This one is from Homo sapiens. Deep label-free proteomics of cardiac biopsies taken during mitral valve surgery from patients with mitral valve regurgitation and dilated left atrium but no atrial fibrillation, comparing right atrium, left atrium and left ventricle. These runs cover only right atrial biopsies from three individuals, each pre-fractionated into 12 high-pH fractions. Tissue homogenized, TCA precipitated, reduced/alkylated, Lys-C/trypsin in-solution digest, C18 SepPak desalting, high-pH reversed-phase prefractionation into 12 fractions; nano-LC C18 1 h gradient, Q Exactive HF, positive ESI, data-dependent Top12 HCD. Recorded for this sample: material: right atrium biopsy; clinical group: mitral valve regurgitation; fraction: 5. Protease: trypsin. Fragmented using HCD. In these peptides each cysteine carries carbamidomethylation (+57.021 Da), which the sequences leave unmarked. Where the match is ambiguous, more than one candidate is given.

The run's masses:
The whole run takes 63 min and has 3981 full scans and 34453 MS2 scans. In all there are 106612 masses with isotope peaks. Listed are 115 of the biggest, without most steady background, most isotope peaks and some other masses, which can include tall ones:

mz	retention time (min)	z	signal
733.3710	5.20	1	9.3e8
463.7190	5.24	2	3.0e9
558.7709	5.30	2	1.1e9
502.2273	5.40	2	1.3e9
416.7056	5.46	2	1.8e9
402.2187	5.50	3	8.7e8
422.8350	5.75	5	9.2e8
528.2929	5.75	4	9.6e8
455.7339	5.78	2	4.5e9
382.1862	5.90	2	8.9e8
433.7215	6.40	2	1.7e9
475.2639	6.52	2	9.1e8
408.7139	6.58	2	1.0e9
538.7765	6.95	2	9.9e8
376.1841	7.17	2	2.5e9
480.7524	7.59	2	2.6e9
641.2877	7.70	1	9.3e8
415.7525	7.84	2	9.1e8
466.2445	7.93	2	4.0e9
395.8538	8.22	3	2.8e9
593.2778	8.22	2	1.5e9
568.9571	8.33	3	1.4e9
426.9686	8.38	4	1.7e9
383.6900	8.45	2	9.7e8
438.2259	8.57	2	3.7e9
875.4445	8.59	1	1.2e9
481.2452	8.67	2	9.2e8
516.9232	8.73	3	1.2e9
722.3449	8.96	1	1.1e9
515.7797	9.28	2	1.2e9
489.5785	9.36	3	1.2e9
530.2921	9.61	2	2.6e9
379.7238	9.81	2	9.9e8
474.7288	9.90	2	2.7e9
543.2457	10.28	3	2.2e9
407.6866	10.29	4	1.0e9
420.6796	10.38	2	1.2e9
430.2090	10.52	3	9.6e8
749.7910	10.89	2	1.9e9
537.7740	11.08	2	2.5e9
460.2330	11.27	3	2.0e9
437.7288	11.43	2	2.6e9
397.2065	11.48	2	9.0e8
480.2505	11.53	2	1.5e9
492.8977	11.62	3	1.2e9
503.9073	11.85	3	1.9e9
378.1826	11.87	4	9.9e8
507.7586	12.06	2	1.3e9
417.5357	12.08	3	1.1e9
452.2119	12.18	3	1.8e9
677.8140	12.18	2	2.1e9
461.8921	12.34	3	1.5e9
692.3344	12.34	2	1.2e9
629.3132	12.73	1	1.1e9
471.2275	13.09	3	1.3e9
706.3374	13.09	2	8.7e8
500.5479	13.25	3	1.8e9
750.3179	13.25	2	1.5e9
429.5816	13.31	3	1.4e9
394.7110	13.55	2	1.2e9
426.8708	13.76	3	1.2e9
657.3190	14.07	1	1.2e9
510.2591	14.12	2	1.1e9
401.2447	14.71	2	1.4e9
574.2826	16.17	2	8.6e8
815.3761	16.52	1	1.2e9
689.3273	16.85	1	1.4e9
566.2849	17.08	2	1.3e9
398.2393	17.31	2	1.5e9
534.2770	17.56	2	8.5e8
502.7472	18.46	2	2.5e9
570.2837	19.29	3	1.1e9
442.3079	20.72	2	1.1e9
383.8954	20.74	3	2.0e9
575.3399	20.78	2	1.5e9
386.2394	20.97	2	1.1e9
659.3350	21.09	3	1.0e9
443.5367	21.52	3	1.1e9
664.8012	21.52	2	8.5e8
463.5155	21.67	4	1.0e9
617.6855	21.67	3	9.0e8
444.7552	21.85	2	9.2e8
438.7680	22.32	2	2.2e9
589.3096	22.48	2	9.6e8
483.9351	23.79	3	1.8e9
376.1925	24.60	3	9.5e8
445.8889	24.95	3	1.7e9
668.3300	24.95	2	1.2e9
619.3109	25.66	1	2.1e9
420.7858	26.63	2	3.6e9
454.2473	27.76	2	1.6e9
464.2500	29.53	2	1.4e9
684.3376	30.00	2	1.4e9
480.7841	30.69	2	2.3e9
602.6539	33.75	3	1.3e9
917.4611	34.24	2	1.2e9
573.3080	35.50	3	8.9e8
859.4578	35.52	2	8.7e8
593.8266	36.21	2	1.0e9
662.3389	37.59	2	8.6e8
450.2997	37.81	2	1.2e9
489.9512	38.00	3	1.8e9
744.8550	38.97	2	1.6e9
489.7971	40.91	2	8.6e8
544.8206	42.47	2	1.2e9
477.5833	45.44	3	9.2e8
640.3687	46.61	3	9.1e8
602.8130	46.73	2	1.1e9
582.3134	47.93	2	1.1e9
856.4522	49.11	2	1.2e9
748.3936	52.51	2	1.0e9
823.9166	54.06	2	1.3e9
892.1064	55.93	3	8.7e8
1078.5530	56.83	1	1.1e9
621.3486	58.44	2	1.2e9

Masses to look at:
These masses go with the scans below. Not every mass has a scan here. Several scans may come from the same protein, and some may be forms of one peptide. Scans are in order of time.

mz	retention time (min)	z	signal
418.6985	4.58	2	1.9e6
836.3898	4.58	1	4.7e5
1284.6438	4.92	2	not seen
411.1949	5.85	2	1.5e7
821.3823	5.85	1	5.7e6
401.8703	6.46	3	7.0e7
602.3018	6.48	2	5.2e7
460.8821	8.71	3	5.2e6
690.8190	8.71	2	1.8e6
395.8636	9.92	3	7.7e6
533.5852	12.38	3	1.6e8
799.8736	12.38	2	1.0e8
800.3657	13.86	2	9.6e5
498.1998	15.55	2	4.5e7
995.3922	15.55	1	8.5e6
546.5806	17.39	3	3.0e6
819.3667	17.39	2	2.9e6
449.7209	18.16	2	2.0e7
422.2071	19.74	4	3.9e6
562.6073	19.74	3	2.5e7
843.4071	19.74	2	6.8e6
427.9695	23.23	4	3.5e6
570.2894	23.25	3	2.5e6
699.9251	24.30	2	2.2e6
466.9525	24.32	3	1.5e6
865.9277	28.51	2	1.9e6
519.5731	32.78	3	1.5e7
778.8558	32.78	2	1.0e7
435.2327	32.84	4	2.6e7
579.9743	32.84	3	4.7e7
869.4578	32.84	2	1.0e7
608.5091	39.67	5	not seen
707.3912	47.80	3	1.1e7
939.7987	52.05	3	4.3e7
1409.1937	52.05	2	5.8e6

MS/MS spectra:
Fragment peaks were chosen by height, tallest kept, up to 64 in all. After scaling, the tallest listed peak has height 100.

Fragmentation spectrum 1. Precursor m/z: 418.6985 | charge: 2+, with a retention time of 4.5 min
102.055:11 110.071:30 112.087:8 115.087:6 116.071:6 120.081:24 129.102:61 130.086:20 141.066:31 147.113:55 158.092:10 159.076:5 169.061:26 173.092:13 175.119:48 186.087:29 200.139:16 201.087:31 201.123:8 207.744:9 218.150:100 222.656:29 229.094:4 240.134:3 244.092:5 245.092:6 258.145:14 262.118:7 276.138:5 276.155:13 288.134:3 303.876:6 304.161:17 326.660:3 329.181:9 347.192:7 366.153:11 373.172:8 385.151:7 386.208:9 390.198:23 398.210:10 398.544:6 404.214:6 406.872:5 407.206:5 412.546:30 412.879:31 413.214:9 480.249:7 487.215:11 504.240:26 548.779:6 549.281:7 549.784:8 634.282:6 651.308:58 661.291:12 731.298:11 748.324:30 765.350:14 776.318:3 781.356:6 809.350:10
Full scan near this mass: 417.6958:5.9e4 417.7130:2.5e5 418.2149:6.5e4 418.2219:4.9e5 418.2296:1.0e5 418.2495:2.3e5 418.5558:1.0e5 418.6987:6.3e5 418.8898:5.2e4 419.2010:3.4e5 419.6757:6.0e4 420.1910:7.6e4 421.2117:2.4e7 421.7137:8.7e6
Sequence: ANFNNEK - high, 99%
Protein: Acylphosphatase-1 (ACYP1, P07311)
Peak annotations:
immonium E: 102.055
immonium F: 120.081
y1-H2O: 129.102
y1-NH3: 130.086
y1: 147.113
a2: 158.092
b2-NH3: 169.061
b2: 186.087
y2-H2O: 258.145
y2: 276.155
y3-NH3: 373.172
y3: 390.198
y4-NH3: 487.215
y4: 504.240
y5-NH3: 634.282
y5: 651.308
y6-NH3: 748.324
y6: 765.350

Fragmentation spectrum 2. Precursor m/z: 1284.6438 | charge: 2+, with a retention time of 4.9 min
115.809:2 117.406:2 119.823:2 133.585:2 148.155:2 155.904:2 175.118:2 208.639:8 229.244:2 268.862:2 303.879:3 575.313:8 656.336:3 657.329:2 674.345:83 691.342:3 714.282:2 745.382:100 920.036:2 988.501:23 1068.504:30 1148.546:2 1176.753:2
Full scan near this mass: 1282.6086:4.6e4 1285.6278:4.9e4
Sequence: unknown

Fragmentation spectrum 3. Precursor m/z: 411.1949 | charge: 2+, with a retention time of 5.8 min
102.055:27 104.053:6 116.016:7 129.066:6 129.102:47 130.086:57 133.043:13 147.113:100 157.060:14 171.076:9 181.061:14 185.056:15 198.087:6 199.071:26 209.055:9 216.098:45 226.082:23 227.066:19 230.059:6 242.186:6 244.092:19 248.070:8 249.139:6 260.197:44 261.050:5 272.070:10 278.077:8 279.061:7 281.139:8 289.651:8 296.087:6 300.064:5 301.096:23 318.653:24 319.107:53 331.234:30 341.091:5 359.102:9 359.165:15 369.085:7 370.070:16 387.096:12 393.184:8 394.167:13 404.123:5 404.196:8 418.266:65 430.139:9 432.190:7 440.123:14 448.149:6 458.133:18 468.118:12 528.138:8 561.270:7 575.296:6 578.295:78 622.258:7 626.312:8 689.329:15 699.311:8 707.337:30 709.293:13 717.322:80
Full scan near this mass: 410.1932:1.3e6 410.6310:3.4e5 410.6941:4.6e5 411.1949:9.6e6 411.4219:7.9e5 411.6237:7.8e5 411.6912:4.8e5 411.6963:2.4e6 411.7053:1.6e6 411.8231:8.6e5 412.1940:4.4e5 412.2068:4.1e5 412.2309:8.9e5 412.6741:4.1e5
Sequence: NECSAIK - high, 99%
Protein: Histone-lysine N-methyltransferase SMYD1 (SMYD1, Q8NB12)
Peak annotations:
immonium E: 102.055
y1-H2O: 129.102
y1-NH3: 130.086
immonium C(cam): 133.043
y1: 147.113
a2: 216.098
b2-H2O: 226.082
b2-NH3: 227.066
internal-CS-H2O: 230.059
y2-H2O: 242.186
b2: 244.092
internal-CS: 248.070
y2: 260.197
y5-NH3++: 281.139
y5++: 289.651
internal-CSA-H2O: 301.096
internal-CSA: 319.107
y3: 331.234
b3-NH3: 387.096
b3: 404.123
y4: 418.266
internal-CSAI: 432.190
internal-ECSA: 448.149
y5-NH3: 561.270
y5: 578.295
y6-H2O: 689.329
y6: 707.337

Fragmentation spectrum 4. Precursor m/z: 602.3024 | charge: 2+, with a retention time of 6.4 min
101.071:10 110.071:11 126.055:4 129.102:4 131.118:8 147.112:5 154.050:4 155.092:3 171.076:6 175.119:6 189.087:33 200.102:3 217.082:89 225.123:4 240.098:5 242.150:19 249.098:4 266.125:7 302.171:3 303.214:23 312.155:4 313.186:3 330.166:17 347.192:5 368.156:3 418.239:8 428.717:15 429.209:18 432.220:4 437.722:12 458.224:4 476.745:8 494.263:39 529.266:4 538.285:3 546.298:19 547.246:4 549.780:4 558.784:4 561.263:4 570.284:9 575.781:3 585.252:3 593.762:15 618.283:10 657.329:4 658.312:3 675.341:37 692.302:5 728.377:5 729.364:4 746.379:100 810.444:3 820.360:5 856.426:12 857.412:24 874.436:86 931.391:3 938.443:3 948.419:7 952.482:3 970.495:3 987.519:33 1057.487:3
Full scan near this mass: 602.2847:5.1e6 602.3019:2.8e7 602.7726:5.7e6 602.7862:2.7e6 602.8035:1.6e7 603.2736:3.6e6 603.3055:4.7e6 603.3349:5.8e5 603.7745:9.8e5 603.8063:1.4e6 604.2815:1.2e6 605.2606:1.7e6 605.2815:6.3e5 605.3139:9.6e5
Sequence: SEIQAEQDRK - high, 99%
Protein: MICOS complex subunit MIC60 (IMMT, Q16891)
Peak annotations:
immonium Q: 101.071
y1-H2O: 129.102
y1: 147.112
a2: 189.087
internal-QA: 200.102
b2: 217.082
internal-IQ: 242.150
a3: 302.171
y2: 303.214
b3-H2O: 312.155
internal-IQA: 313.186
b3: 330.166
y3: 418.239
y7-H2O++: 428.717
y7-NH3++: 429.209
y7++: 437.722
b4: 458.224
y8++: 494.263
y4: 546.298
y9-H2O++: 549.780
y9++: 558.784
y5-H2O: 657.329
y5: 675.341
y6: 746.379
y7-H2O: 856.426
y7-NH3: 857.412
y7: 874.436
y8-NH3: 970.495
y8: 987.519
b9: 1057.487

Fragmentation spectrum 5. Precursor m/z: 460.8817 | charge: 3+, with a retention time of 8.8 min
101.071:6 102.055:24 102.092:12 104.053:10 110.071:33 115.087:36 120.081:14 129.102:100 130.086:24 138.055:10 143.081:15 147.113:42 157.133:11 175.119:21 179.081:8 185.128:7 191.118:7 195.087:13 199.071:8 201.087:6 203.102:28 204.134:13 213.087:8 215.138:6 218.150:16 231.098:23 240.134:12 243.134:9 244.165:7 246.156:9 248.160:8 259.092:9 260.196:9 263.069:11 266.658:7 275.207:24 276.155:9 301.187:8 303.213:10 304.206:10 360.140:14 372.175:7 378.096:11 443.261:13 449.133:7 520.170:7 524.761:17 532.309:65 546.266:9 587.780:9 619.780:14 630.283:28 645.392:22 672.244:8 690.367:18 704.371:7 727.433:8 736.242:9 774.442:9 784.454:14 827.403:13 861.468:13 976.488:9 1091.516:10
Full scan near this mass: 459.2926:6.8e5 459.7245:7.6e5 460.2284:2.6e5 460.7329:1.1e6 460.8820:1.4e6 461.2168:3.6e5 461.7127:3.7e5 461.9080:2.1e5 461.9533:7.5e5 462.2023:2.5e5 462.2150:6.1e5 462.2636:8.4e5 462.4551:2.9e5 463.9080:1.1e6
Sequence: AAM[Oxidation]DN[Deamidated]SEIAGEKK - high, 98%
Protein: MICOS complex subunit MIC60 (IMMT, Q16891)
Peak annotations:
immonium E: 102.055
immonium M: 104.053
a2: 115.087
y1-H2O: 129.102
y1-NH3: 130.086
b2: 143.081
y1: 147.113
y5++: 266.658
y2: 275.207
internal-M[Oxidation]DN[Deamidated]: 378.096
y4-H2O: 443.261
internal-AM[Oxidation]DN[Deamidated]: 449.133
b5: 520.170
y5: 532.309
y10++: 546.266
y11-CH4SO++: 587.780
y11++: 619.780
y6: 645.392
b7-CH4SO: 672.244
b7: 736.242
y7: 774.442
y8: 861.468
y9: 976.488
y10: 1091.516

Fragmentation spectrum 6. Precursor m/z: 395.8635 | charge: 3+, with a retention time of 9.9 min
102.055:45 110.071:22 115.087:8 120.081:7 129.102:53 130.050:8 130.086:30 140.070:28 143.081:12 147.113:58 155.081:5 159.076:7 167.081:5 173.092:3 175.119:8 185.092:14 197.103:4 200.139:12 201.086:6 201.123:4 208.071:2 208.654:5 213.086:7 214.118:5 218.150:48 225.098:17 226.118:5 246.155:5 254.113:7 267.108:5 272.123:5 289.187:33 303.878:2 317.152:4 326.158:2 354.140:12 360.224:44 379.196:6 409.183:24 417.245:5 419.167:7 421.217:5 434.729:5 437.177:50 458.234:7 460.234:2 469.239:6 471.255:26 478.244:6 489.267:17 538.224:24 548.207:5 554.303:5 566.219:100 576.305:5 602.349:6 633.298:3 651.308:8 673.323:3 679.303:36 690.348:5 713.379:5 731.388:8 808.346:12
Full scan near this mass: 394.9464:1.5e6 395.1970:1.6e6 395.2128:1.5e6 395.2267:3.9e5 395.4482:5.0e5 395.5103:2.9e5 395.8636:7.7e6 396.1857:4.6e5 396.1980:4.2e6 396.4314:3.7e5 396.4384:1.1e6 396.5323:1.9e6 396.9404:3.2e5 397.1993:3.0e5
Sequence: ETSHELEAAAK - high, 99%
Protein: Coiled-coil domain-containing protein 141 (CCDC141, Q6ZP82)
Peak annotations:
a1: 102.055
immonium H: 110.071
internal-AA-CO: 115.087
y1-H2O: 129.102
y1-NH3: 130.086
internal-AA: 143.081
y1: 147.113
internal-EA-CO: 173.092
internal-SH-CO: 197.103
y2-H2O: 200.139
internal-EA: 201.086
y2-NH3: 201.123
b2-H2O: 213.086
internal-AAA: 214.118
y2: 218.150
internal-SH: 225.098
internal-EAA-H2O: 254.113
internal-HE: 267.108
internal-EAA: 272.123
y3: 289.187
internal-SHE: 354.140
y4: 360.224
y8++: 434.729
b4-H2O: 437.177
y9-H2O++: 469.239
y5-H2O: 471.255
y9++: 478.244
y5: 489.267
b5-H2O: 566.219
y6: 602.349
b6-H2O: 679.303
y7-H2O: 713.379
y7: 731.388
b7-H2O: 808.346

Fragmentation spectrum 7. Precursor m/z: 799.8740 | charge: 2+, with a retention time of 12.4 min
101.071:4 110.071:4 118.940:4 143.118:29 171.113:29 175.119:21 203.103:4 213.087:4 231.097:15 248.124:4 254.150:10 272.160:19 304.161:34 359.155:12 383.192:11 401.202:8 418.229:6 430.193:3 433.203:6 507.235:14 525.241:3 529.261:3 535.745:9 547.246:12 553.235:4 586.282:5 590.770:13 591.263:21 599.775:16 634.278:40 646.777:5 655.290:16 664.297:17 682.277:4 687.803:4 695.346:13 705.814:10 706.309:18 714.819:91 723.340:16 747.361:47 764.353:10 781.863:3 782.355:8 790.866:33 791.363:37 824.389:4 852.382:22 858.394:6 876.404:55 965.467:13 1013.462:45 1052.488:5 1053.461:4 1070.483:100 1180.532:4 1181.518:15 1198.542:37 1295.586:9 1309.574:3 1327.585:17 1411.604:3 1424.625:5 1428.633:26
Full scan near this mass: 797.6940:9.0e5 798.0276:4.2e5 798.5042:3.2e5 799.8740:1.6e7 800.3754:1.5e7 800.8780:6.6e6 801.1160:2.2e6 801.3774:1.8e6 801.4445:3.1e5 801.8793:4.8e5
Sequence: AVTEQGHELSNEER - high, 99%
Protein: 14-3-3 protein beta/alpha (YWHAB, P31946)
Peak annotations:
immonium Q: 101.071
immonium H: 110.071
a2: 143.118
b2: 171.113
y1: 175.119
internal-TE-CO: 203.103
internal-TE-H2O: 213.087
internal-TE: 231.097
b3-H2O: 254.150
b3: 272.160
y2: 304.161
internal-TEQ: 359.155
b4-H2O: 383.192
b4: 401.202
y7-NH3++: 430.193
y3: 433.203
y8++: 507.235
b5: 529.261
y9++: 535.745
y4: 547.246
b6: 586.282
y10-H2O++: 590.770
y10-NH3++: 591.263
y10++: 599.775
y5: 634.278
y11-H2O++: 655.290
y11++: 664.297
a7: 695.346
y12-H2O++: 705.814
b7-NH3: 706.309
y12++: 714.819
b7: 723.340
y6: 747.361
y13++: 764.353
precursor-H2O++: 790.866
precursor-NH3++: 791.363
a8: 824.389
b8: 852.382
y7-H2O: 858.394
y7: 876.404
b9: 965.467
y8: 1013.462
y9-NH3: 1053.461
y9: 1070.483
y10-H2O: 1180.532
y10-NH3: 1181.518
y10: 1198.542
b12: 1295.586
y11-H2O: 1309.574
y11: 1327.585
y12-NH3: 1411.604
b13: 1424.625
y12: 1428.633

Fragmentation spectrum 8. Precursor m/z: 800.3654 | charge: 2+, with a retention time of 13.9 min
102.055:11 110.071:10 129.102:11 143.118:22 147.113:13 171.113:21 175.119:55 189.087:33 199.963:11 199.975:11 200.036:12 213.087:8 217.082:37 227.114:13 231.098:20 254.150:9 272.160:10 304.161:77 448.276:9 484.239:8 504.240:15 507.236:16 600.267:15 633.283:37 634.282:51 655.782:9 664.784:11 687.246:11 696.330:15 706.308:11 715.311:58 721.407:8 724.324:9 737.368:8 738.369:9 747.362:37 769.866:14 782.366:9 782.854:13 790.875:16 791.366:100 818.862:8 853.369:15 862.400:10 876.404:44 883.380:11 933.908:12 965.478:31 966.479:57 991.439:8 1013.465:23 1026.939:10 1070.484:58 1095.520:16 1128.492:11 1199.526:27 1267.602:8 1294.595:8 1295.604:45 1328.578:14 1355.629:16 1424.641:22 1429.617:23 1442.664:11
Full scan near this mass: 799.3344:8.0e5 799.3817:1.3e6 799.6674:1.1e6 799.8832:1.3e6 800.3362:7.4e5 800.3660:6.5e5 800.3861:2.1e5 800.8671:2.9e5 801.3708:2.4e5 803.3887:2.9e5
Against scan 7, this peptide measures about 0.98 Da heavier. The peaks in common include scan 7's y1, y2, y5, y6, y7, y8, y8++ and y9. Moved by the same mass, divided by the ion's charge: scan 7's b7 to 724.324, b8 to 853.369, y10 to 1199.526, y10++ to 600.267, y11 to 1328.578.
Sequence: AVTEQ[Deamidated]GHELSNEER - high, 99%
Protein: 14-3-3 protein beta/alpha (YWHAB, P31946)
Peak annotations:
immonium E: 102.055
immonium H: 110.071
a2: 143.118
b2: 171.113
y1: 175.119
internal-TE-H2O: 213.087
internal-TE: 231.098
b3-H2O: 254.150
b3: 272.160
y2: 304.161
y8++: 507.236
y10++: 600.267
y5: 634.282
y11-H2O++: 655.782
y11++: 664.784
a7: 696.330
b7-H2O: 706.308
y12++: 715.311
b7: 724.324
y6: 747.362
precursor-H2O++: 791.366
b8: 853.369
y7: 876.404
y8: 1013.465
y9: 1070.484
y10: 1199.526
y11: 1328.578
y12: 1429.617

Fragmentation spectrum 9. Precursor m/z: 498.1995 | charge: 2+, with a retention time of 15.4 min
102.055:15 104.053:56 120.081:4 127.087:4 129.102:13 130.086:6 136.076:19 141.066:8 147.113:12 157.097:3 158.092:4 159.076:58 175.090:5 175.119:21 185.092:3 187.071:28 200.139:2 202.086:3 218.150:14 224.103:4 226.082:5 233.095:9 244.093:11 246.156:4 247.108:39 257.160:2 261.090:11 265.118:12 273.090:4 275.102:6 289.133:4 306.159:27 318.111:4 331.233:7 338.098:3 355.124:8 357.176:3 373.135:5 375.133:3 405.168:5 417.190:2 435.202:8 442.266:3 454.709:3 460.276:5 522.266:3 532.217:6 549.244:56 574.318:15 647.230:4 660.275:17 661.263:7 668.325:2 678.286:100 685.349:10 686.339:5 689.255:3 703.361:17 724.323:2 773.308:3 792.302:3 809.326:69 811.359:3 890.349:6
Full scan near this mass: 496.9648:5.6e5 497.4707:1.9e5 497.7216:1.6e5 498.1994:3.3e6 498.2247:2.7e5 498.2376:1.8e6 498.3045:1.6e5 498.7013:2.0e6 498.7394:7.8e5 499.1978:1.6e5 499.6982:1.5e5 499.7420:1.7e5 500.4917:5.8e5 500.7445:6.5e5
Sequence: DAMENEMR - high, 99%
Protein: MICOS complex subunit MIC60 (IMMT, Q16891)
Peak annotations:
immonium E: 102.055
immonium M: 104.053
y1-NH3: 158.092
a2: 159.076
y1: 175.119
b2: 187.071
internal-EN-H2O: 226.082
internal-ME-CO: 233.095
internal-EN: 244.093
internal-ME: 261.090
y2-NH3: 289.133
y2: 306.159
b3: 318.111
internal-ENE-H2O: 355.124
internal-ENE: 373.135
internal-MEN: 375.133
y6++: 405.168
y3-H2O: 417.190
y3: 435.202
y4-NH3: 532.217
y4: 549.244
y5-H2O: 660.275
y5-NH3: 661.263
y5: 678.286
y6-NH3: 792.302
y6: 809.326

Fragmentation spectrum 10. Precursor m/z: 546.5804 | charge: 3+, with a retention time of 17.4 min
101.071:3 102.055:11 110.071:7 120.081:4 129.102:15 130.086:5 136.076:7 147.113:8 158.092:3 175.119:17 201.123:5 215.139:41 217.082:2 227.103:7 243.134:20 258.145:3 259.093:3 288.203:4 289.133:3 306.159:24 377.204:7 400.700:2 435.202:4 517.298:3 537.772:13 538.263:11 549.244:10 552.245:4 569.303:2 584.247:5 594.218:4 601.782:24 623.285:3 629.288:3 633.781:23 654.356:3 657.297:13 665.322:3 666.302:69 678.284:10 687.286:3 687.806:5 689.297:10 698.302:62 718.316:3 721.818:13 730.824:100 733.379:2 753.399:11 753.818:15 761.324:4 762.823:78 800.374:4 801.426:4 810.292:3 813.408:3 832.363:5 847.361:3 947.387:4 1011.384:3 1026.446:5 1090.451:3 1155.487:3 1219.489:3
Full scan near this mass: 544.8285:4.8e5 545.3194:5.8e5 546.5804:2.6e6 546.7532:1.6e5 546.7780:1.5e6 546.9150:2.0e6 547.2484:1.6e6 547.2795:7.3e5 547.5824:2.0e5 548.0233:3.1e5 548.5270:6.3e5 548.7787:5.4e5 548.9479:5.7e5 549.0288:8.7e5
Compared with scan 9, the neutral mass is about 642.33 Da heavier. Shared peaks include that scan's y1, y2, y3, y4 and y5.
Sequence: IEEVRDAM[Oxidation]ENEMR - high, 99%
Protein: MICOS complex subunit MIC60 (IMMT, Q16891)
Peak annotations:
immonium E: 102.055
y1-NH3: 158.092
y1: 175.119
a2: 215.139
b2: 243.134
internal-EE: 259.093
y2-NH3: 289.133
y2: 306.159
y3: 435.202
y4: 549.244
y9-CH4SO++: 552.245
y9++: 584.247
y10-CH4SO++: 601.782
y10++: 633.781
y11-CH4SO++: 666.302
y5: 678.284
y11-H2O++: 689.297
y11++: 698.302
y12-CH4SO++: 730.824
y12-H2O++: 753.818
y6-CH4SO: 761.324
y12++: 762.823
b7: 813.408
y7-CH4SO: 832.363
y8-CH4SO: 947.387
y8: 1011.384

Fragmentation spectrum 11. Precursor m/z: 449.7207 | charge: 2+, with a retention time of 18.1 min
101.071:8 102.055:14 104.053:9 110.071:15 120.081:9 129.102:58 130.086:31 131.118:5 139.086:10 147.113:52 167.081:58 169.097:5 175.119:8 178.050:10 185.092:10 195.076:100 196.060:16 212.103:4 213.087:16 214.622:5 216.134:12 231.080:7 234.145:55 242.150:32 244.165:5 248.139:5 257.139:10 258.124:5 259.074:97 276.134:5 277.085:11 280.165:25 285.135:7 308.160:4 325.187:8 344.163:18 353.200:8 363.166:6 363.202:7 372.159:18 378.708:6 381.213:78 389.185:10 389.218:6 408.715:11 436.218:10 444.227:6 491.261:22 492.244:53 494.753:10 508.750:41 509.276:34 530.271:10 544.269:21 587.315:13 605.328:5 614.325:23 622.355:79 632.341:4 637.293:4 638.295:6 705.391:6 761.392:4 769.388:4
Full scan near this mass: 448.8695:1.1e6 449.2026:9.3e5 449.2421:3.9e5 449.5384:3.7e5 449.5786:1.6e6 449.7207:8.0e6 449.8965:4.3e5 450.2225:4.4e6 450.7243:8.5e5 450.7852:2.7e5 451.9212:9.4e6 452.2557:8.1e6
Sequence: EM[Oxidation]IQFSK - high, 99%
Protein: Histone-lysine N-methyltransferase SMYD1 (SMYD1, Q8NB12)
Peak annotations:
immonium Q: 101.071
a1: 102.055
immonium M: 104.053
immonium F: 120.081
y1-H2O: 129.102
y1-NH3: 130.086
y1: 147.113
b2-CH4SO: 213.087
y2-H2O: 216.134
y2: 234.145
internal-IQ: 242.150
internal-QF-CO: 248.139
b2-H2O: 259.074
internal-QF: 276.134
b2: 277.085
internal-QFS: 363.166
y3-H2O: 363.202
b3-H2O: 372.159
y3: 381.213
internal-M[Oxidation]IQ: 389.185
internal-IQF: 389.218
y4-H2O: 491.261
y4-NH3: 492.244
y4: 509.276
y5-NH3: 605.328
y5: 622.355
y6-CH4SO: 705.391
y6: 769.388

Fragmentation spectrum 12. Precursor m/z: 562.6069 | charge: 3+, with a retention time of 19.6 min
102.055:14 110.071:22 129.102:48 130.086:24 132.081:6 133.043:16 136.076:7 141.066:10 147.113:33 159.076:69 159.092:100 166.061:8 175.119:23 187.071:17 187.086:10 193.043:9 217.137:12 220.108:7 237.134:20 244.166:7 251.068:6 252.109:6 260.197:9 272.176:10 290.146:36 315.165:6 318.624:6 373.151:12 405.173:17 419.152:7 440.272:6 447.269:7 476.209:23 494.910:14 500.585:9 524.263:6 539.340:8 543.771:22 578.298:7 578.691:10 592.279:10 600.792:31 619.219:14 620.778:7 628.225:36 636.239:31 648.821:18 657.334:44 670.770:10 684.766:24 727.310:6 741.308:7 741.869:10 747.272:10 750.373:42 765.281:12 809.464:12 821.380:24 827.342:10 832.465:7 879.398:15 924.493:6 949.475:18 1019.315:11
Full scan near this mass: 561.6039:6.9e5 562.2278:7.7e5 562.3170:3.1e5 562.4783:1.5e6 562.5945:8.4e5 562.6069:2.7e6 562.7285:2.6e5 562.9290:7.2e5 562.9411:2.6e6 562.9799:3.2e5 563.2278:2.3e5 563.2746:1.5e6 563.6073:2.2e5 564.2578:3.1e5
Relative to scan 3, the neutral mass is about 864.42 Da heavier. Recurring here: that scan's y1, y2 and y5.
Sequence: DAWLNHKNECSAIK - high, 99%
Protein: Histone-lysine N-methyltransferase SMYD1 (SMYD1, Q8NB12)
Peak annotations:
immonium E: 102.055
immonium H: 110.071
y1-H2O: 129.102
y1-NH3: 130.086
immonium C(cam): 133.043
y1: 147.113
a2: 159.076
immonium W: 159.092
b2: 187.071
internal-NH: 252.109
y2: 260.197
b3: 373.151
y12+++: 500.585
y13+++: 524.263
y9++: 543.771
y5: 578.298
y10-NH3++: 592.279
y10++: 600.792
y11-NH3++: 648.821
y11++: 657.334
y12++: 750.373
y7: 821.380
y8: 949.475

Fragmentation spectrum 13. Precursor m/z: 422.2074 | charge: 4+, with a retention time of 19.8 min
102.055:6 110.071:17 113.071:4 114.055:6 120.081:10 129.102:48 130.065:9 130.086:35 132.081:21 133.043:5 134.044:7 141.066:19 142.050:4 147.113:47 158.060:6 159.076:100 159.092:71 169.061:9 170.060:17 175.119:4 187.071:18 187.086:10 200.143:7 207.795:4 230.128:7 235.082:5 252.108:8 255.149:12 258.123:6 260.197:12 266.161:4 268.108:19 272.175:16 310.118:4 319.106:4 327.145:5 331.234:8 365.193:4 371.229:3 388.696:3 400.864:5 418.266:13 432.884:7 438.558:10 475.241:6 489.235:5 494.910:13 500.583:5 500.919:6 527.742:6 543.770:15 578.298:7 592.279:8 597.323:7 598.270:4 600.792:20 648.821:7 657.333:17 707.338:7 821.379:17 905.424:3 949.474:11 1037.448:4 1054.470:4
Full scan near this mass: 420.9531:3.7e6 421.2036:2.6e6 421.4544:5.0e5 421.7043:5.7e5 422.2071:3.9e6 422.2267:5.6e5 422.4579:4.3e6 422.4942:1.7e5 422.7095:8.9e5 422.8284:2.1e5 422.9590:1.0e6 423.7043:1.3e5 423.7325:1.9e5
Same neutral mass as scan 12, at another charge and at about the same time. The peaks in common include scan 12's y2, y5, y7, y8, y9++, y10++, y11++ and y12+++.
Sequence: DAWLNHKNECSAIK - high, 99%
Protein: Histone-lysine N-methyltransferase SMYD1 (SMYD1, Q8NB12)
Peak annotations:
immonium E: 102.055
immonium H: 110.071
y1-H2O: 129.102
y1-NH3: 130.086
immonium C(cam): 133.043
y1: 147.113
a2: 159.076
immonium W: 159.092
b2-H2O: 169.061
b2: 187.071
internal-AW-CO: 230.128
internal-NH: 252.108
internal-AW: 258.123
y2: 260.197
internal-HK: 266.161
internal-CSA: 319.106
y3: 331.234
internal-LNH: 365.193
y10+++: 400.864
y4: 418.266
y11+++: 438.558
y8++: 475.241
y12+++: 500.583
y12+++ isotope: 500.919
y9++: 543.770
y5: 578.298
y10-NH3++: 592.279
y10++: 600.792
y11-NH3++: 648.821
y11++: 657.333
y6: 707.338
y7: 821.379
y8: 949.474

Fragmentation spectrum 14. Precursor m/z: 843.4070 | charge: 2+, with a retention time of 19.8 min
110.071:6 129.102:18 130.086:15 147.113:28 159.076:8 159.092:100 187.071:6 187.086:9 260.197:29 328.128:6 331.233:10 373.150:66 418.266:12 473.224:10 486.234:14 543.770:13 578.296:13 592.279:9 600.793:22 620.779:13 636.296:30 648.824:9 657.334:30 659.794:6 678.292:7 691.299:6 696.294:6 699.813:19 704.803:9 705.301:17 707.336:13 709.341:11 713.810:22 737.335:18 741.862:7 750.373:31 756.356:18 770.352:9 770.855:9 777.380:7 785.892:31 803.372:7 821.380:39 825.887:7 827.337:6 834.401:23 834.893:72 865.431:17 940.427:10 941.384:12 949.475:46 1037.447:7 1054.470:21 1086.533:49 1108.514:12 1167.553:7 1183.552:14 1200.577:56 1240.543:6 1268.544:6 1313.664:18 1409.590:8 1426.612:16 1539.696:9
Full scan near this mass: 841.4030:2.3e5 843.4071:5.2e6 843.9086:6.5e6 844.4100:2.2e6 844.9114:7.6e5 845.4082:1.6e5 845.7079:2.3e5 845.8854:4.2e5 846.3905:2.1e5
The same neutral mass as scan 12, at another charge and at about the same time. Shared peaks include that scan's y2, y5, y7, y8, y9++, y10++, y11++ and y12++.
Sequence: DAWLNHKNECSAIK - high, 99%
Protein: Histone-lysine N-methyltransferase SMYD1 (SMYD1, Q8NB12)
Peak annotations:
immonium H: 110.071
y1-H2O: 129.102
y1-NH3: 130.086
y1: 147.113
a2: 159.076
immonium W: 159.092
b2: 187.071
y2: 260.197
y3: 331.233
b3: 373.150
y4: 418.266
b4: 486.234
y9++: 543.770
y5: 578.296
y10-NH3++: 592.279
y10++: 600.793
y11-NH3++: 648.824
y11++: 657.334
b11++: 678.292
b12-H2O++: 704.803
b12-NH3++: 705.301
y6: 707.336
a6: 709.341
b12++: 713.810
b6: 737.335
y12-NH3++: 741.862
y12++: 750.373
b13++: 770.352
b13++ isotope: 770.855
y13-NH3++: 777.380
y13++: 785.892
y7-H2O: 803.372
y7: 821.380
precursor-H2O++: 834.401
precursor-NH3++: 834.893
b7: 865.431
y8: 949.475
y9: 1086.533
b9: 1108.514
y10-NH3: 1183.552
y10: 1200.577
a10: 1240.543
b10: 1268.544
y11: 1313.664
b12-NH3: 1409.590
b12: 1426.612
b13: 1539.696

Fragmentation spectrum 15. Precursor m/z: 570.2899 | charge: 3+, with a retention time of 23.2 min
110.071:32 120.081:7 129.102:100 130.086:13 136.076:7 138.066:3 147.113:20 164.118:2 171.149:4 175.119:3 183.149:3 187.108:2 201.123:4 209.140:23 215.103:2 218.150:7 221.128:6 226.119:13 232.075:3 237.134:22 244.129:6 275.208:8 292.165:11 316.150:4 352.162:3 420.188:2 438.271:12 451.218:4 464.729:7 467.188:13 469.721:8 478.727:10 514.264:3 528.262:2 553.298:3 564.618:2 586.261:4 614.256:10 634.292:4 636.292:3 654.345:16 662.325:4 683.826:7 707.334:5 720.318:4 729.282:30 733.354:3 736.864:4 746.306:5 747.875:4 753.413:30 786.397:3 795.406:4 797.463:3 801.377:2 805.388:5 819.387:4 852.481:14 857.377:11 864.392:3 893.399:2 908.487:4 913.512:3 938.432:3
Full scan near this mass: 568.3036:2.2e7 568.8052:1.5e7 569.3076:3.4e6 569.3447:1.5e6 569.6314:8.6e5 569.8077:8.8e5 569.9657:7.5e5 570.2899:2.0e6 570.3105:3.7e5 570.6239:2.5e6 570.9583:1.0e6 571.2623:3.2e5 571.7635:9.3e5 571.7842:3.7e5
Sequence: HVDDFDKVVTDYKK - high, 99%
Protein: Coiled-coil domain-containing protein 141 (CCDC141, Q6ZP82)
Peak annotations:
immonium H: 110.071
immonium F: 120.081
y1-H2O: 129.102
y1-NH3: 130.086
immonium Y: 136.076
y1: 147.113
internal-VD-CO: 187.108
internal-VT: 201.123
a2: 209.140
internal-VD: 215.103
b2: 237.134
internal-DK: 244.129
y2: 275.208
internal-YK: 292.165
internal-VTD: 316.150
b3: 352.162
b7-H2O++: 420.188
y3: 438.271
b4: 467.188
b8-H2O++: 469.721
b8++: 478.727
b9++: 528.262
y4: 553.298
precursor-NH3+++: 564.618
a5: 586.261
b5: 614.256
b11++: 636.292
y5: 654.345
b6: 729.282
y12++: 736.864
y6: 753.413
y13++: 786.397
y7: 852.481
b7: 857.377
b8-H2O: 938.432

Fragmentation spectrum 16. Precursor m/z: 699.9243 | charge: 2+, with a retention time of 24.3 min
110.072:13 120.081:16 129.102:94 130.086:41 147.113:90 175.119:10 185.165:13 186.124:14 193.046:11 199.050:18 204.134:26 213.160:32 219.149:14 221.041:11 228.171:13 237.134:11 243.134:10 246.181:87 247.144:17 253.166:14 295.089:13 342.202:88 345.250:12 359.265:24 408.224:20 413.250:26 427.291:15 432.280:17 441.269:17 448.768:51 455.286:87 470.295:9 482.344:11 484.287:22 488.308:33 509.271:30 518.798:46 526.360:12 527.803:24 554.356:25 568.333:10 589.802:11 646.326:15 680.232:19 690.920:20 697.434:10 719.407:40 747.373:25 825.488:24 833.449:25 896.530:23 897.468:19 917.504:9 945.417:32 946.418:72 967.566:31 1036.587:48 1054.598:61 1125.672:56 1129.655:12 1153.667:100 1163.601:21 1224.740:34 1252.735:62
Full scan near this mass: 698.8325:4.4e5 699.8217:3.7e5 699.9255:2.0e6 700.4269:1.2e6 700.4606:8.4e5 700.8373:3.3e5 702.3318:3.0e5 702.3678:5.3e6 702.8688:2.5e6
Sequence: IRVLSQQAASVVK - high, 99%
Protein: Adenylosuccinate lyase (ADSL, P30566)
Peak annotations:
y1-H2O: 129.102
y1-NH3: 130.086
y1: 147.113
internal-VL-CO: 185.165
internal-VL: 213.160
y2-H2O: 228.171
y2: 246.181
b2-NH3: 253.166
y3: 345.250
b7++: 413.250
y4: 432.280
b8++: 448.768
b4: 482.344
b9++: 484.287
b10-H2O++: 518.798
b10++: 527.803
b11-H2O++: 568.333
precursor-H2O++: 690.920
b6: 697.434
b7: 825.488
b8: 896.530
y9: 917.504
b9: 967.566
b10-H2O: 1036.587
b10: 1054.598
a11: 1125.672
y11: 1129.655
b11: 1153.667
a12: 1224.740
b12: 1252.735

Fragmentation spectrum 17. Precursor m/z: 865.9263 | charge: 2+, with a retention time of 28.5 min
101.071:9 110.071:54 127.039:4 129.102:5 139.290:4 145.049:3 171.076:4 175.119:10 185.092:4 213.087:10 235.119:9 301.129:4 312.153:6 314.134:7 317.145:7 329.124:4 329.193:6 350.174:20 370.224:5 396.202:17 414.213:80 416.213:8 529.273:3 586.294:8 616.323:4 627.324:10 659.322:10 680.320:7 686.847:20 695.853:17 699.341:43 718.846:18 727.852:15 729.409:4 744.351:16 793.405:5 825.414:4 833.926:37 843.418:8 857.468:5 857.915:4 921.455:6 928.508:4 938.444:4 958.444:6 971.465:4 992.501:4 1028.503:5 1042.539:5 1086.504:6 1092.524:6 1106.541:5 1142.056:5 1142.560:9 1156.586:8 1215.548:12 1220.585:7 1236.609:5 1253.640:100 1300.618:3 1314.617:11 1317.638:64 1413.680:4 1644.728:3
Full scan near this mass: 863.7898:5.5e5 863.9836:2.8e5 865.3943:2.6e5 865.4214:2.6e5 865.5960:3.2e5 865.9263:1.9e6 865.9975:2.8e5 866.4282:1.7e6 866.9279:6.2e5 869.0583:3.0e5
Sequence: LYHPNNAQLGM[Oxidation]AVMR - low, 60% / LYHPNNAQLGMAVM[Oxidation]R - low, 40%
Too few site-determining ions to place the modification firmly.
Protein: Histone-lysine N-methyltransferase SMYD1 (SMYD1, Q8NB12)
Peak annotations (top candidate):
immonium Q: 101.071
immonium H: 110.071
y1: 175.119
b3-H2O: 396.202
b3: 414.213
y6-CH4SO: 616.323
y12-CH4SO++: 627.324
y12++: 659.322
y6: 680.320
y13-CH4SO++: 695.853
y13++: 727.852
y7-CH4SO: 729.409
y7: 793.405
precursor-CH4SO++: 833.926
y8-CH4SO: 857.468
y8: 921.455
y9-CH4SO: 928.508
b8: 938.444
y9: 992.501
y10-CH4SO: 1042.539
y10: 1106.541
y11-CH4SO: 1156.586
y11: 1220.585
y12-CH4SO: 1253.640
y12-NH3: 1300.618
y12: 1317.638

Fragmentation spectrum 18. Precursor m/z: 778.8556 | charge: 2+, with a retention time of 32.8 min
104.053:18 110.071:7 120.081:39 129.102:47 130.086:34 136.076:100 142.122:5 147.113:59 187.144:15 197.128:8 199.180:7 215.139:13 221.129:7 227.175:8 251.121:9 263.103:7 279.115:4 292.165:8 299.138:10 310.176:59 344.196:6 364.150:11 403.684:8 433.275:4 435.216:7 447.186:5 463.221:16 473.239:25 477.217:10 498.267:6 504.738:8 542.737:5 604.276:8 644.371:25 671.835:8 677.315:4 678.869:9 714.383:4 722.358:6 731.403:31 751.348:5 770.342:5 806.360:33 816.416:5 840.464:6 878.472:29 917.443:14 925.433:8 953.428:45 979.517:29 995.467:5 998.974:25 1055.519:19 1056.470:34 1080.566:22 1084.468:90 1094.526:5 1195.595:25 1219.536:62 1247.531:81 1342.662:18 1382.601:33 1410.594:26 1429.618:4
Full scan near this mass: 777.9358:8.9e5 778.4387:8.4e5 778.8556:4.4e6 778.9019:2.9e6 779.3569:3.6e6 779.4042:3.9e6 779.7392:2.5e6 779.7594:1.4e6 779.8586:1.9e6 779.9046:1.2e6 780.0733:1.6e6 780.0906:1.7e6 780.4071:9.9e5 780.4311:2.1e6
Sequence: MFRQNEFMYYK - high, 99%
Protein: Histone-lysine N-methyltransferase SMYD1 (SMYD1, Q8NB12)
Peak annotations:
immonium M: 104.053
immonium F: 120.081
y1-H2O: 129.102
y1-NH3: 130.086
immonium Y: 136.076
y1: 147.113
a2: 251.121
b2: 279.115
y2-H2O: 292.165
y2: 310.176
b6++: 403.684
b3: 435.216
y3: 473.239
b7++: 477.217
b8++: 542.737
y4: 604.276
b5: 677.315
y5: 751.348
precursor-NH3++: 770.342
b6: 806.360
a7: 925.433
b7: 953.428
a8: 1056.470
b8: 1084.468
a9: 1219.536
b9: 1247.531
a10: 1382.601
b10: 1410.594
Looks chimeric with: LTFDTTFSPNTGKK [z=2] - b2 215.139, y4 433.275, y6 644.371, y7 731.403, y8 878.472, y9 979.517, y10 1080.566, y11 1195.595, y12 1342.662

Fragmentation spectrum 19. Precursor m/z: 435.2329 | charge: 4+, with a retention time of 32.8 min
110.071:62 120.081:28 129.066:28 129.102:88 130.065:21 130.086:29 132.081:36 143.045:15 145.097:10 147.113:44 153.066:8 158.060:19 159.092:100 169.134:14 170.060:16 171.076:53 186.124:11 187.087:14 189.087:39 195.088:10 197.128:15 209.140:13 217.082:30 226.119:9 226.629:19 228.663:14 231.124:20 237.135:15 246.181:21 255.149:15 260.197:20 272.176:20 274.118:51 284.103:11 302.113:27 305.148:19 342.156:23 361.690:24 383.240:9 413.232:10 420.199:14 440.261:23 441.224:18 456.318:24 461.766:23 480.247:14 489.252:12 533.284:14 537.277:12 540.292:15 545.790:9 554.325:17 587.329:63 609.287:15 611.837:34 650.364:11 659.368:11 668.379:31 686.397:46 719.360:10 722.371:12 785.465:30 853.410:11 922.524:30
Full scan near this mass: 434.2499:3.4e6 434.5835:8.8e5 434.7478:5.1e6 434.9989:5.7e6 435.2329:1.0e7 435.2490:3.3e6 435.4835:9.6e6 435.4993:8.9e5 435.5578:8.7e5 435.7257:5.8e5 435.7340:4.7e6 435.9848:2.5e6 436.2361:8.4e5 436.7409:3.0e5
Sequence: TDWLDGKHVVFGHVK - high, 99%
Protein: Peptidyl-prolyl cis-trans isomerase F, mitochondrial (PPIF, P30405)
Peak annotations:
immonium H: 110.071
immonium F: 120.081
y1-H2O: 129.102
y1-NH3: 130.086
y1: 147.113
immonium W: 159.092
internal-GK: 186.124
a2: 189.087
internal-GH: 195.088
internal-HV-CO: 209.140
b2: 217.082
internal-HV: 237.135
y2: 246.181
internal-DW-CO: 274.118
internal-DW: 302.113
internal-FGH: 342.156
y3: 383.240
y4: 440.261
internal-VFGH: 441.224
y8++: 461.766
y10++: 554.325
y5: 587.329
y11++: 611.837
y12-H2O++: 659.368
y12++: 668.379
y6: 686.397
y7: 785.465
y8: 922.524

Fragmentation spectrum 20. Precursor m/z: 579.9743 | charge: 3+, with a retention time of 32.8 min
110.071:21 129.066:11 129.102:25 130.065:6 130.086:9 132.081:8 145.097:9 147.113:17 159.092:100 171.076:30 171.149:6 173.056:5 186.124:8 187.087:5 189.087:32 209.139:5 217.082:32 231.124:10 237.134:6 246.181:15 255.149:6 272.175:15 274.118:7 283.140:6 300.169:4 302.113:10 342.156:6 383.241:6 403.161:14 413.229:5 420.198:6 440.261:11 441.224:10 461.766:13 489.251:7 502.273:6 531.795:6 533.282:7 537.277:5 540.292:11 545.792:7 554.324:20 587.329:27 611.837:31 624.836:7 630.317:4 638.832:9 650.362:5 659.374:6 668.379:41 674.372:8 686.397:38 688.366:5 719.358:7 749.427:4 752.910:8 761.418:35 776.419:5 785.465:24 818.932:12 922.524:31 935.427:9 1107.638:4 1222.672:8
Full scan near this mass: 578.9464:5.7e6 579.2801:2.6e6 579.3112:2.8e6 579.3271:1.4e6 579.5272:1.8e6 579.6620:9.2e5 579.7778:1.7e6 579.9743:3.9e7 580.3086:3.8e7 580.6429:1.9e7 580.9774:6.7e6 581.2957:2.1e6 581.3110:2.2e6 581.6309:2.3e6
The same neutral mass as scan 19, at another charge and at about the same time. The peaks in common include that scan's y5, y6, y7, y8, y8++, y10++, y11++ and y12++.
Sequence: TDWLDGKHVVFGHVK - high, 99%
Protein: Peptidyl-prolyl cis-trans isomerase F, mitochondrial (PPIF, P30405)
Peak annotations:
immonium H: 110.071
y1-H2O: 129.102
y1-NH3: 130.086
y1: 147.113
immonium W: 159.092
internal-DG: 173.056
internal-GK: 186.124
a2: 189.087
internal-HV-CO: 209.139
b2: 217.082
internal-HV: 237.134
y2: 246.181
internal-WL-CO: 272.175
internal-DW-CO: 274.118
internal-WL: 300.169
internal-DW: 302.113
internal-FGH: 342.156
y3: 383.241
b3: 403.161
y4: 440.261
internal-VFGH: 441.224
y8++: 461.766
y10++: 554.324
y5: 587.329
y11++: 611.837
y12-H2O++: 659.374
y12++: 668.379
y6: 686.397
y13-NH3++: 752.910
y13++: 761.418
y7: 785.465
y14++: 818.932
y8: 922.524
y10: 1107.638
y11: 1222.672

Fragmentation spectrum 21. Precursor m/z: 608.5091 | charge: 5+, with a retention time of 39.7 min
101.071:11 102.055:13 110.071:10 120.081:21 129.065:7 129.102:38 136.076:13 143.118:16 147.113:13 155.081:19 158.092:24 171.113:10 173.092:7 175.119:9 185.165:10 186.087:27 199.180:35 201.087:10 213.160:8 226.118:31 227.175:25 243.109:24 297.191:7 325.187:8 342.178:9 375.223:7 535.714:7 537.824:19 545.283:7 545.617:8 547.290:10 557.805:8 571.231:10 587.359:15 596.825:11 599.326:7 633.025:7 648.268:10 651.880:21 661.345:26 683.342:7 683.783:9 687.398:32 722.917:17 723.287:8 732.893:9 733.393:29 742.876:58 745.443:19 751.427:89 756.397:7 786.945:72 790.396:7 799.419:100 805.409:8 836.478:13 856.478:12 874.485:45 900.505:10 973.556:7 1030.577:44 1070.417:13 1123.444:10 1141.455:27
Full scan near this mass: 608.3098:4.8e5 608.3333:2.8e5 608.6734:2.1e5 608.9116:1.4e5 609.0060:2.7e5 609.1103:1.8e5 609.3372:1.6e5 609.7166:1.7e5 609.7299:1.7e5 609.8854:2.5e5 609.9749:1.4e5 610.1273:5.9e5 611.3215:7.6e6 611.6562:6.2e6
Sequence: EMAHGSQEAEAPGAVAGAAEVPREPPILPR isolated at M+1 - fairly high, 90%
Protein: NudC domain-containing protein 3 (NUDCD3, Q8IVD9)
Peak annotations:
immonium Q: 101.071
a1: 102.055
immonium H: 110.071
y1-NH3: 158.092
y1: 175.119
internal-APG: 226.118
internal-PGAV: 325.187
b10++: 535.714
y9++: 537.824
b11++: 571.231
y10++: 587.359
y19+++: 633.025
b13++: 648.268
y11++: 651.880
b14++: 683.783
y12++: 687.398
y13++: 722.917
b7-H2O: 723.287
y14++: 751.427
y15++: 786.945
y16++: 836.478
y18++: 900.505
b10: 1070.417
b11-H2O: 1123.444
b11: 1141.455

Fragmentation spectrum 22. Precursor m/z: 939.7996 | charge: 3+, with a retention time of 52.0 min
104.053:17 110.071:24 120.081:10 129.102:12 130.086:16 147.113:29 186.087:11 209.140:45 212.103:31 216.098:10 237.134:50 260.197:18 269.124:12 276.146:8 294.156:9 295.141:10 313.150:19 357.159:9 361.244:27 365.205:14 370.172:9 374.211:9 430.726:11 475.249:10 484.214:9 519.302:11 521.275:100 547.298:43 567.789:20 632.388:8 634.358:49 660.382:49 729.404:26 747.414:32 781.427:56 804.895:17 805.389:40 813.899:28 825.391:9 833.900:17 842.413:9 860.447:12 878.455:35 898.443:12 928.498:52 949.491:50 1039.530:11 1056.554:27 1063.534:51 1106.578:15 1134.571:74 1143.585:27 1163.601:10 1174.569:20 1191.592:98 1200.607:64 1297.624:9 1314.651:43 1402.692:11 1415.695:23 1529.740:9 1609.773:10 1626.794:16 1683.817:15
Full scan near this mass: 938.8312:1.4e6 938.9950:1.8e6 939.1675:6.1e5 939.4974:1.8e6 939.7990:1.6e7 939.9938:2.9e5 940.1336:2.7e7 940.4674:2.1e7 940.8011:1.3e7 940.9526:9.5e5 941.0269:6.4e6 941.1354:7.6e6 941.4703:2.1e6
Sequence: HVGPGVLSMANAGPNTNGSQFFICTIK - high, 99%
Protein: Peptidyl-prolyl cis-trans isomerase F, mitochondrial (PPIF, P30405)
Peak annotations:
immonium M: 104.053
immonium H: 110.071
immonium F: 120.081
y1-H2O: 129.102
y1-NH3: 130.086
y1: 147.113
internal-AN: 186.087
a2: 209.140
internal-PN: 212.103
internal-NT: 216.098
b2: 237.134
y2: 260.197
internal-GPN: 269.124
b3-H2O: 276.146
b3: 294.156
internal-PNT-H2O: 295.141
internal-PNT: 313.150
y3: 361.244
b8-H2O++: 365.205
internal-GPNT: 370.172
b8++: 374.211
b9-H2O++: 430.726
b10++: 475.249
internal-PNTNG: 484.214
a6: 519.302
y4: 521.275
b6: 547.298
b12++: 567.789
a7: 632.388
y5: 634.358
b7: 660.382
b8-H2O: 729.404
b8: 747.414
y6: 781.427
y14-H2O++: 804.895
y14-NH3++: 805.389
y14++: 813.899
y15-NH3++: 833.900
y15++: 842.413
b9-H2O: 860.447
b9: 878.455
y7: 928.498
b10: 949.491
y8-NH3: 1039.530
y8: 1056.554
b11: 1063.534
a12: 1106.578
b12: 1134.571
y9: 1143.585
a13: 1163.601
b13-NH3: 1174.569
b13: 1191.592
y10: 1200.607
y11-NH3: 1297.624
y11: 1314.651
b15: 1402.692
y12: 1415.695
y13: 1529.740
y14-NH3: 1609.773
y14: 1626.794
y15: 1683.817

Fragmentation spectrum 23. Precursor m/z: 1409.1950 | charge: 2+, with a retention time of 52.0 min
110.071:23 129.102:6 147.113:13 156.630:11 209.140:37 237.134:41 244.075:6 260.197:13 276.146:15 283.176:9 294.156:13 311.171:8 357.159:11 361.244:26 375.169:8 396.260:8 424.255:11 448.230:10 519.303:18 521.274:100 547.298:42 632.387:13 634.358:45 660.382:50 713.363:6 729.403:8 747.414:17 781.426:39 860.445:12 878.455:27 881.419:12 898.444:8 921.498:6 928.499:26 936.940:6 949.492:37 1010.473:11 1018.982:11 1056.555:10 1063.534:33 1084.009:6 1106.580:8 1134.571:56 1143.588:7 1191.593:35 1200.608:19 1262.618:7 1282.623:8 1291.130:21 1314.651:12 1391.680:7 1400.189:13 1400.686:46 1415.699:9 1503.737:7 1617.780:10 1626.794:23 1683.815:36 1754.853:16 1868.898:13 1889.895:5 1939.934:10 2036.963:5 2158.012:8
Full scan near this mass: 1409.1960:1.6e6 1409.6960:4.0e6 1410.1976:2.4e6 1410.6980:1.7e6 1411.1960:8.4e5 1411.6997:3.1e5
Same neutral mass as scan 22, in a different charge state and at about the same time. The peaks in common include that scan's y7, y8, y9, y10, y11, y12, y14 and y15.
Sequence: HVGPGVLSMANAGPNTNGSQFFICTIK - high, 99%
Protein: Peptidyl-prolyl cis-trans isomerase F, mitochondrial (PPIF, P30405)
Peak annotations:
immonium H: 110.071
y1-H2O: 129.102
y1: 147.113
a2: 209.140
b2: 237.134
y2: 260.197
b3-H2O: 276.146
b3: 294.156
internal-VGPG: 311.171
internal-ICT-H2O: 357.159
y3: 361.244
internal-ICT: 375.169
b5: 448.230
a6: 519.303
y4: 521.274
b6: 547.298
a7: 632.387
y5: 634.358
b7: 660.382
b8-H2O: 729.403
b8: 747.414
y6: 781.426
b9-H2O: 860.445
b9: 878.455
b19++: 881.419
a10: 921.498
y7: 928.499
b20-NH3++: 936.940
b10: 949.492
b21-NH3++: 1010.473
b21++: 1018.982
y8: 1056.555
b11: 1063.534
b22-NH3++: 1084.009
a12: 1106.580
b12: 1134.571
y9: 1143.588
b13: 1191.593
y10: 1200.608
y24++: 1262.618
y25-NH3++: 1282.623
y25++: 1291.130
y11: 1314.651
precursor-H2O++: 1400.189
precursor-NH3++: 1400.686
y12: 1415.699
b16: 1503.737
b17: 1617.780
y14: 1626.794
y15: 1683.815
y16: 1754.853
y17: 1868.898
b20: 1889.895
y18: 1939.934
b21: 2036.963
y20: 2158.012

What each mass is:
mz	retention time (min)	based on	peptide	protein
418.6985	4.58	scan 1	ANFNNEK	ACYP1
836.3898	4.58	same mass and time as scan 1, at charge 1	ANFNNEK	ACYP1
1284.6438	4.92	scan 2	unknown	-
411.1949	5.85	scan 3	NECSAIK	SMYD1
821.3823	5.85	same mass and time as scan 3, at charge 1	NECSAIK	SMYD1
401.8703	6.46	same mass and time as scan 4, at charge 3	SEIQAEQDRK	IMMT
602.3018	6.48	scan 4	SEIQAEQDRK	IMMT
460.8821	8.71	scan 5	AAM[Oxidation]DN[Deamidated]SEIAGEKK	IMMT
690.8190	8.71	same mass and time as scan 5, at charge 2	AAM[Oxidation]DN[Deamidated]SEIAGEKK	IMMT
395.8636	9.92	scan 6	ETSHELEAAAK	CCDC141
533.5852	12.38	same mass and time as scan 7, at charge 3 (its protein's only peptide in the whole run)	AVTEQGHELSNEER	YWHAB (rests on one peptide)
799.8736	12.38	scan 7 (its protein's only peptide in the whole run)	AVTEQGHELSNEER	YWHAB (rests on one peptide)
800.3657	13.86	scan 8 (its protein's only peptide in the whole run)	AVTEQ[Deamidated]GHELSNEER	YWHAB (rests on one peptide)
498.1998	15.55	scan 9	DAMENEMR	IMMT
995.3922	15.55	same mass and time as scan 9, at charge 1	DAMENEMR	IMMT
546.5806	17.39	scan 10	IEEVRDAM[Oxidation]ENEMR	IMMT
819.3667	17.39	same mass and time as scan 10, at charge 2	IEEVRDAM[Oxidation]ENEMR	IMMT
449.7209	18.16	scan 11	EM[Oxidation]IQFSK	SMYD1
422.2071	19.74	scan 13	DAWLNHKNECSAIK	SMYD1
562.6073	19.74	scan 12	DAWLNHKNECSAIK	SMYD1
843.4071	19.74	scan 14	DAWLNHKNECSAIK	SMYD1
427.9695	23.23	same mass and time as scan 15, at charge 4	HVDDFDKVVTDYKK	CCDC141
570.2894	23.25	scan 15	HVDDFDKVVTDYKK	CCDC141
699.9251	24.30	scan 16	IRVLSQQAASVVK	ADSL
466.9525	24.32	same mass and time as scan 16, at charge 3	IRVLSQQAASVVK	ADSL
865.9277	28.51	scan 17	LYHPNNAQLGM[Oxidation]AVMR (site uncertain)	SMYD1
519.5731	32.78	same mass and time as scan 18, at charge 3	MFRQNEFMYYK	SMYD1
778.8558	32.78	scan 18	MFRQNEFMYYK	SMYD1
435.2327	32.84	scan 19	TDWLDGKHVVFGHVK	PPIF
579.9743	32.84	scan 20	TDWLDGKHVVFGHVK	PPIF
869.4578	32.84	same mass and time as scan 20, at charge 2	TDWLDGKHVVFGHVK	PPIF
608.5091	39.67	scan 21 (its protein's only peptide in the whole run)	EMAHGSQEAEAPGAVAGAAEVPREPPILPR isolated at M+1	NUDCD3 (rests on one peptide)
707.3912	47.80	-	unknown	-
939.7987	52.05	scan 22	HVGPGVLSMANAGPNTNGSQFFICTIK	PPIF
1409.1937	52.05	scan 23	HVGPGVLSMANAGPNTNGSQFFICTIK	PPIF

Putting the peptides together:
- Scans 3, 11, 12, 13, 14, 17 and 18: 5 peptides of Histone-lysine N-methyltransferase SMYD1 (SMYD1, Q8NB12). These scans cover residues 81-94, 304-310, 384-398 and 450-460 of its 490 residues.
- Scans 4, 5, 9 and 10: 4 peptides of MICOS complex subunit MIC60 (IMMT, Q16891). These scans cover residues 258-270 and 458-480 of its 758 residues.
- Scans 6 and 15: 2 peptides of Coiled-coil domain-containing protein 141 (CCDC141, Q6ZP82). These scans cover residues 510-520 and 993-1006 of its 1530 residues.
- Scans 19, 20, 22 and 23: 2 peptides of Peptidyl-prolyl cis-trans isomerase F, mitochondrial (PPIF, P30405). These scans cover residues 134-175 of its 207 residues.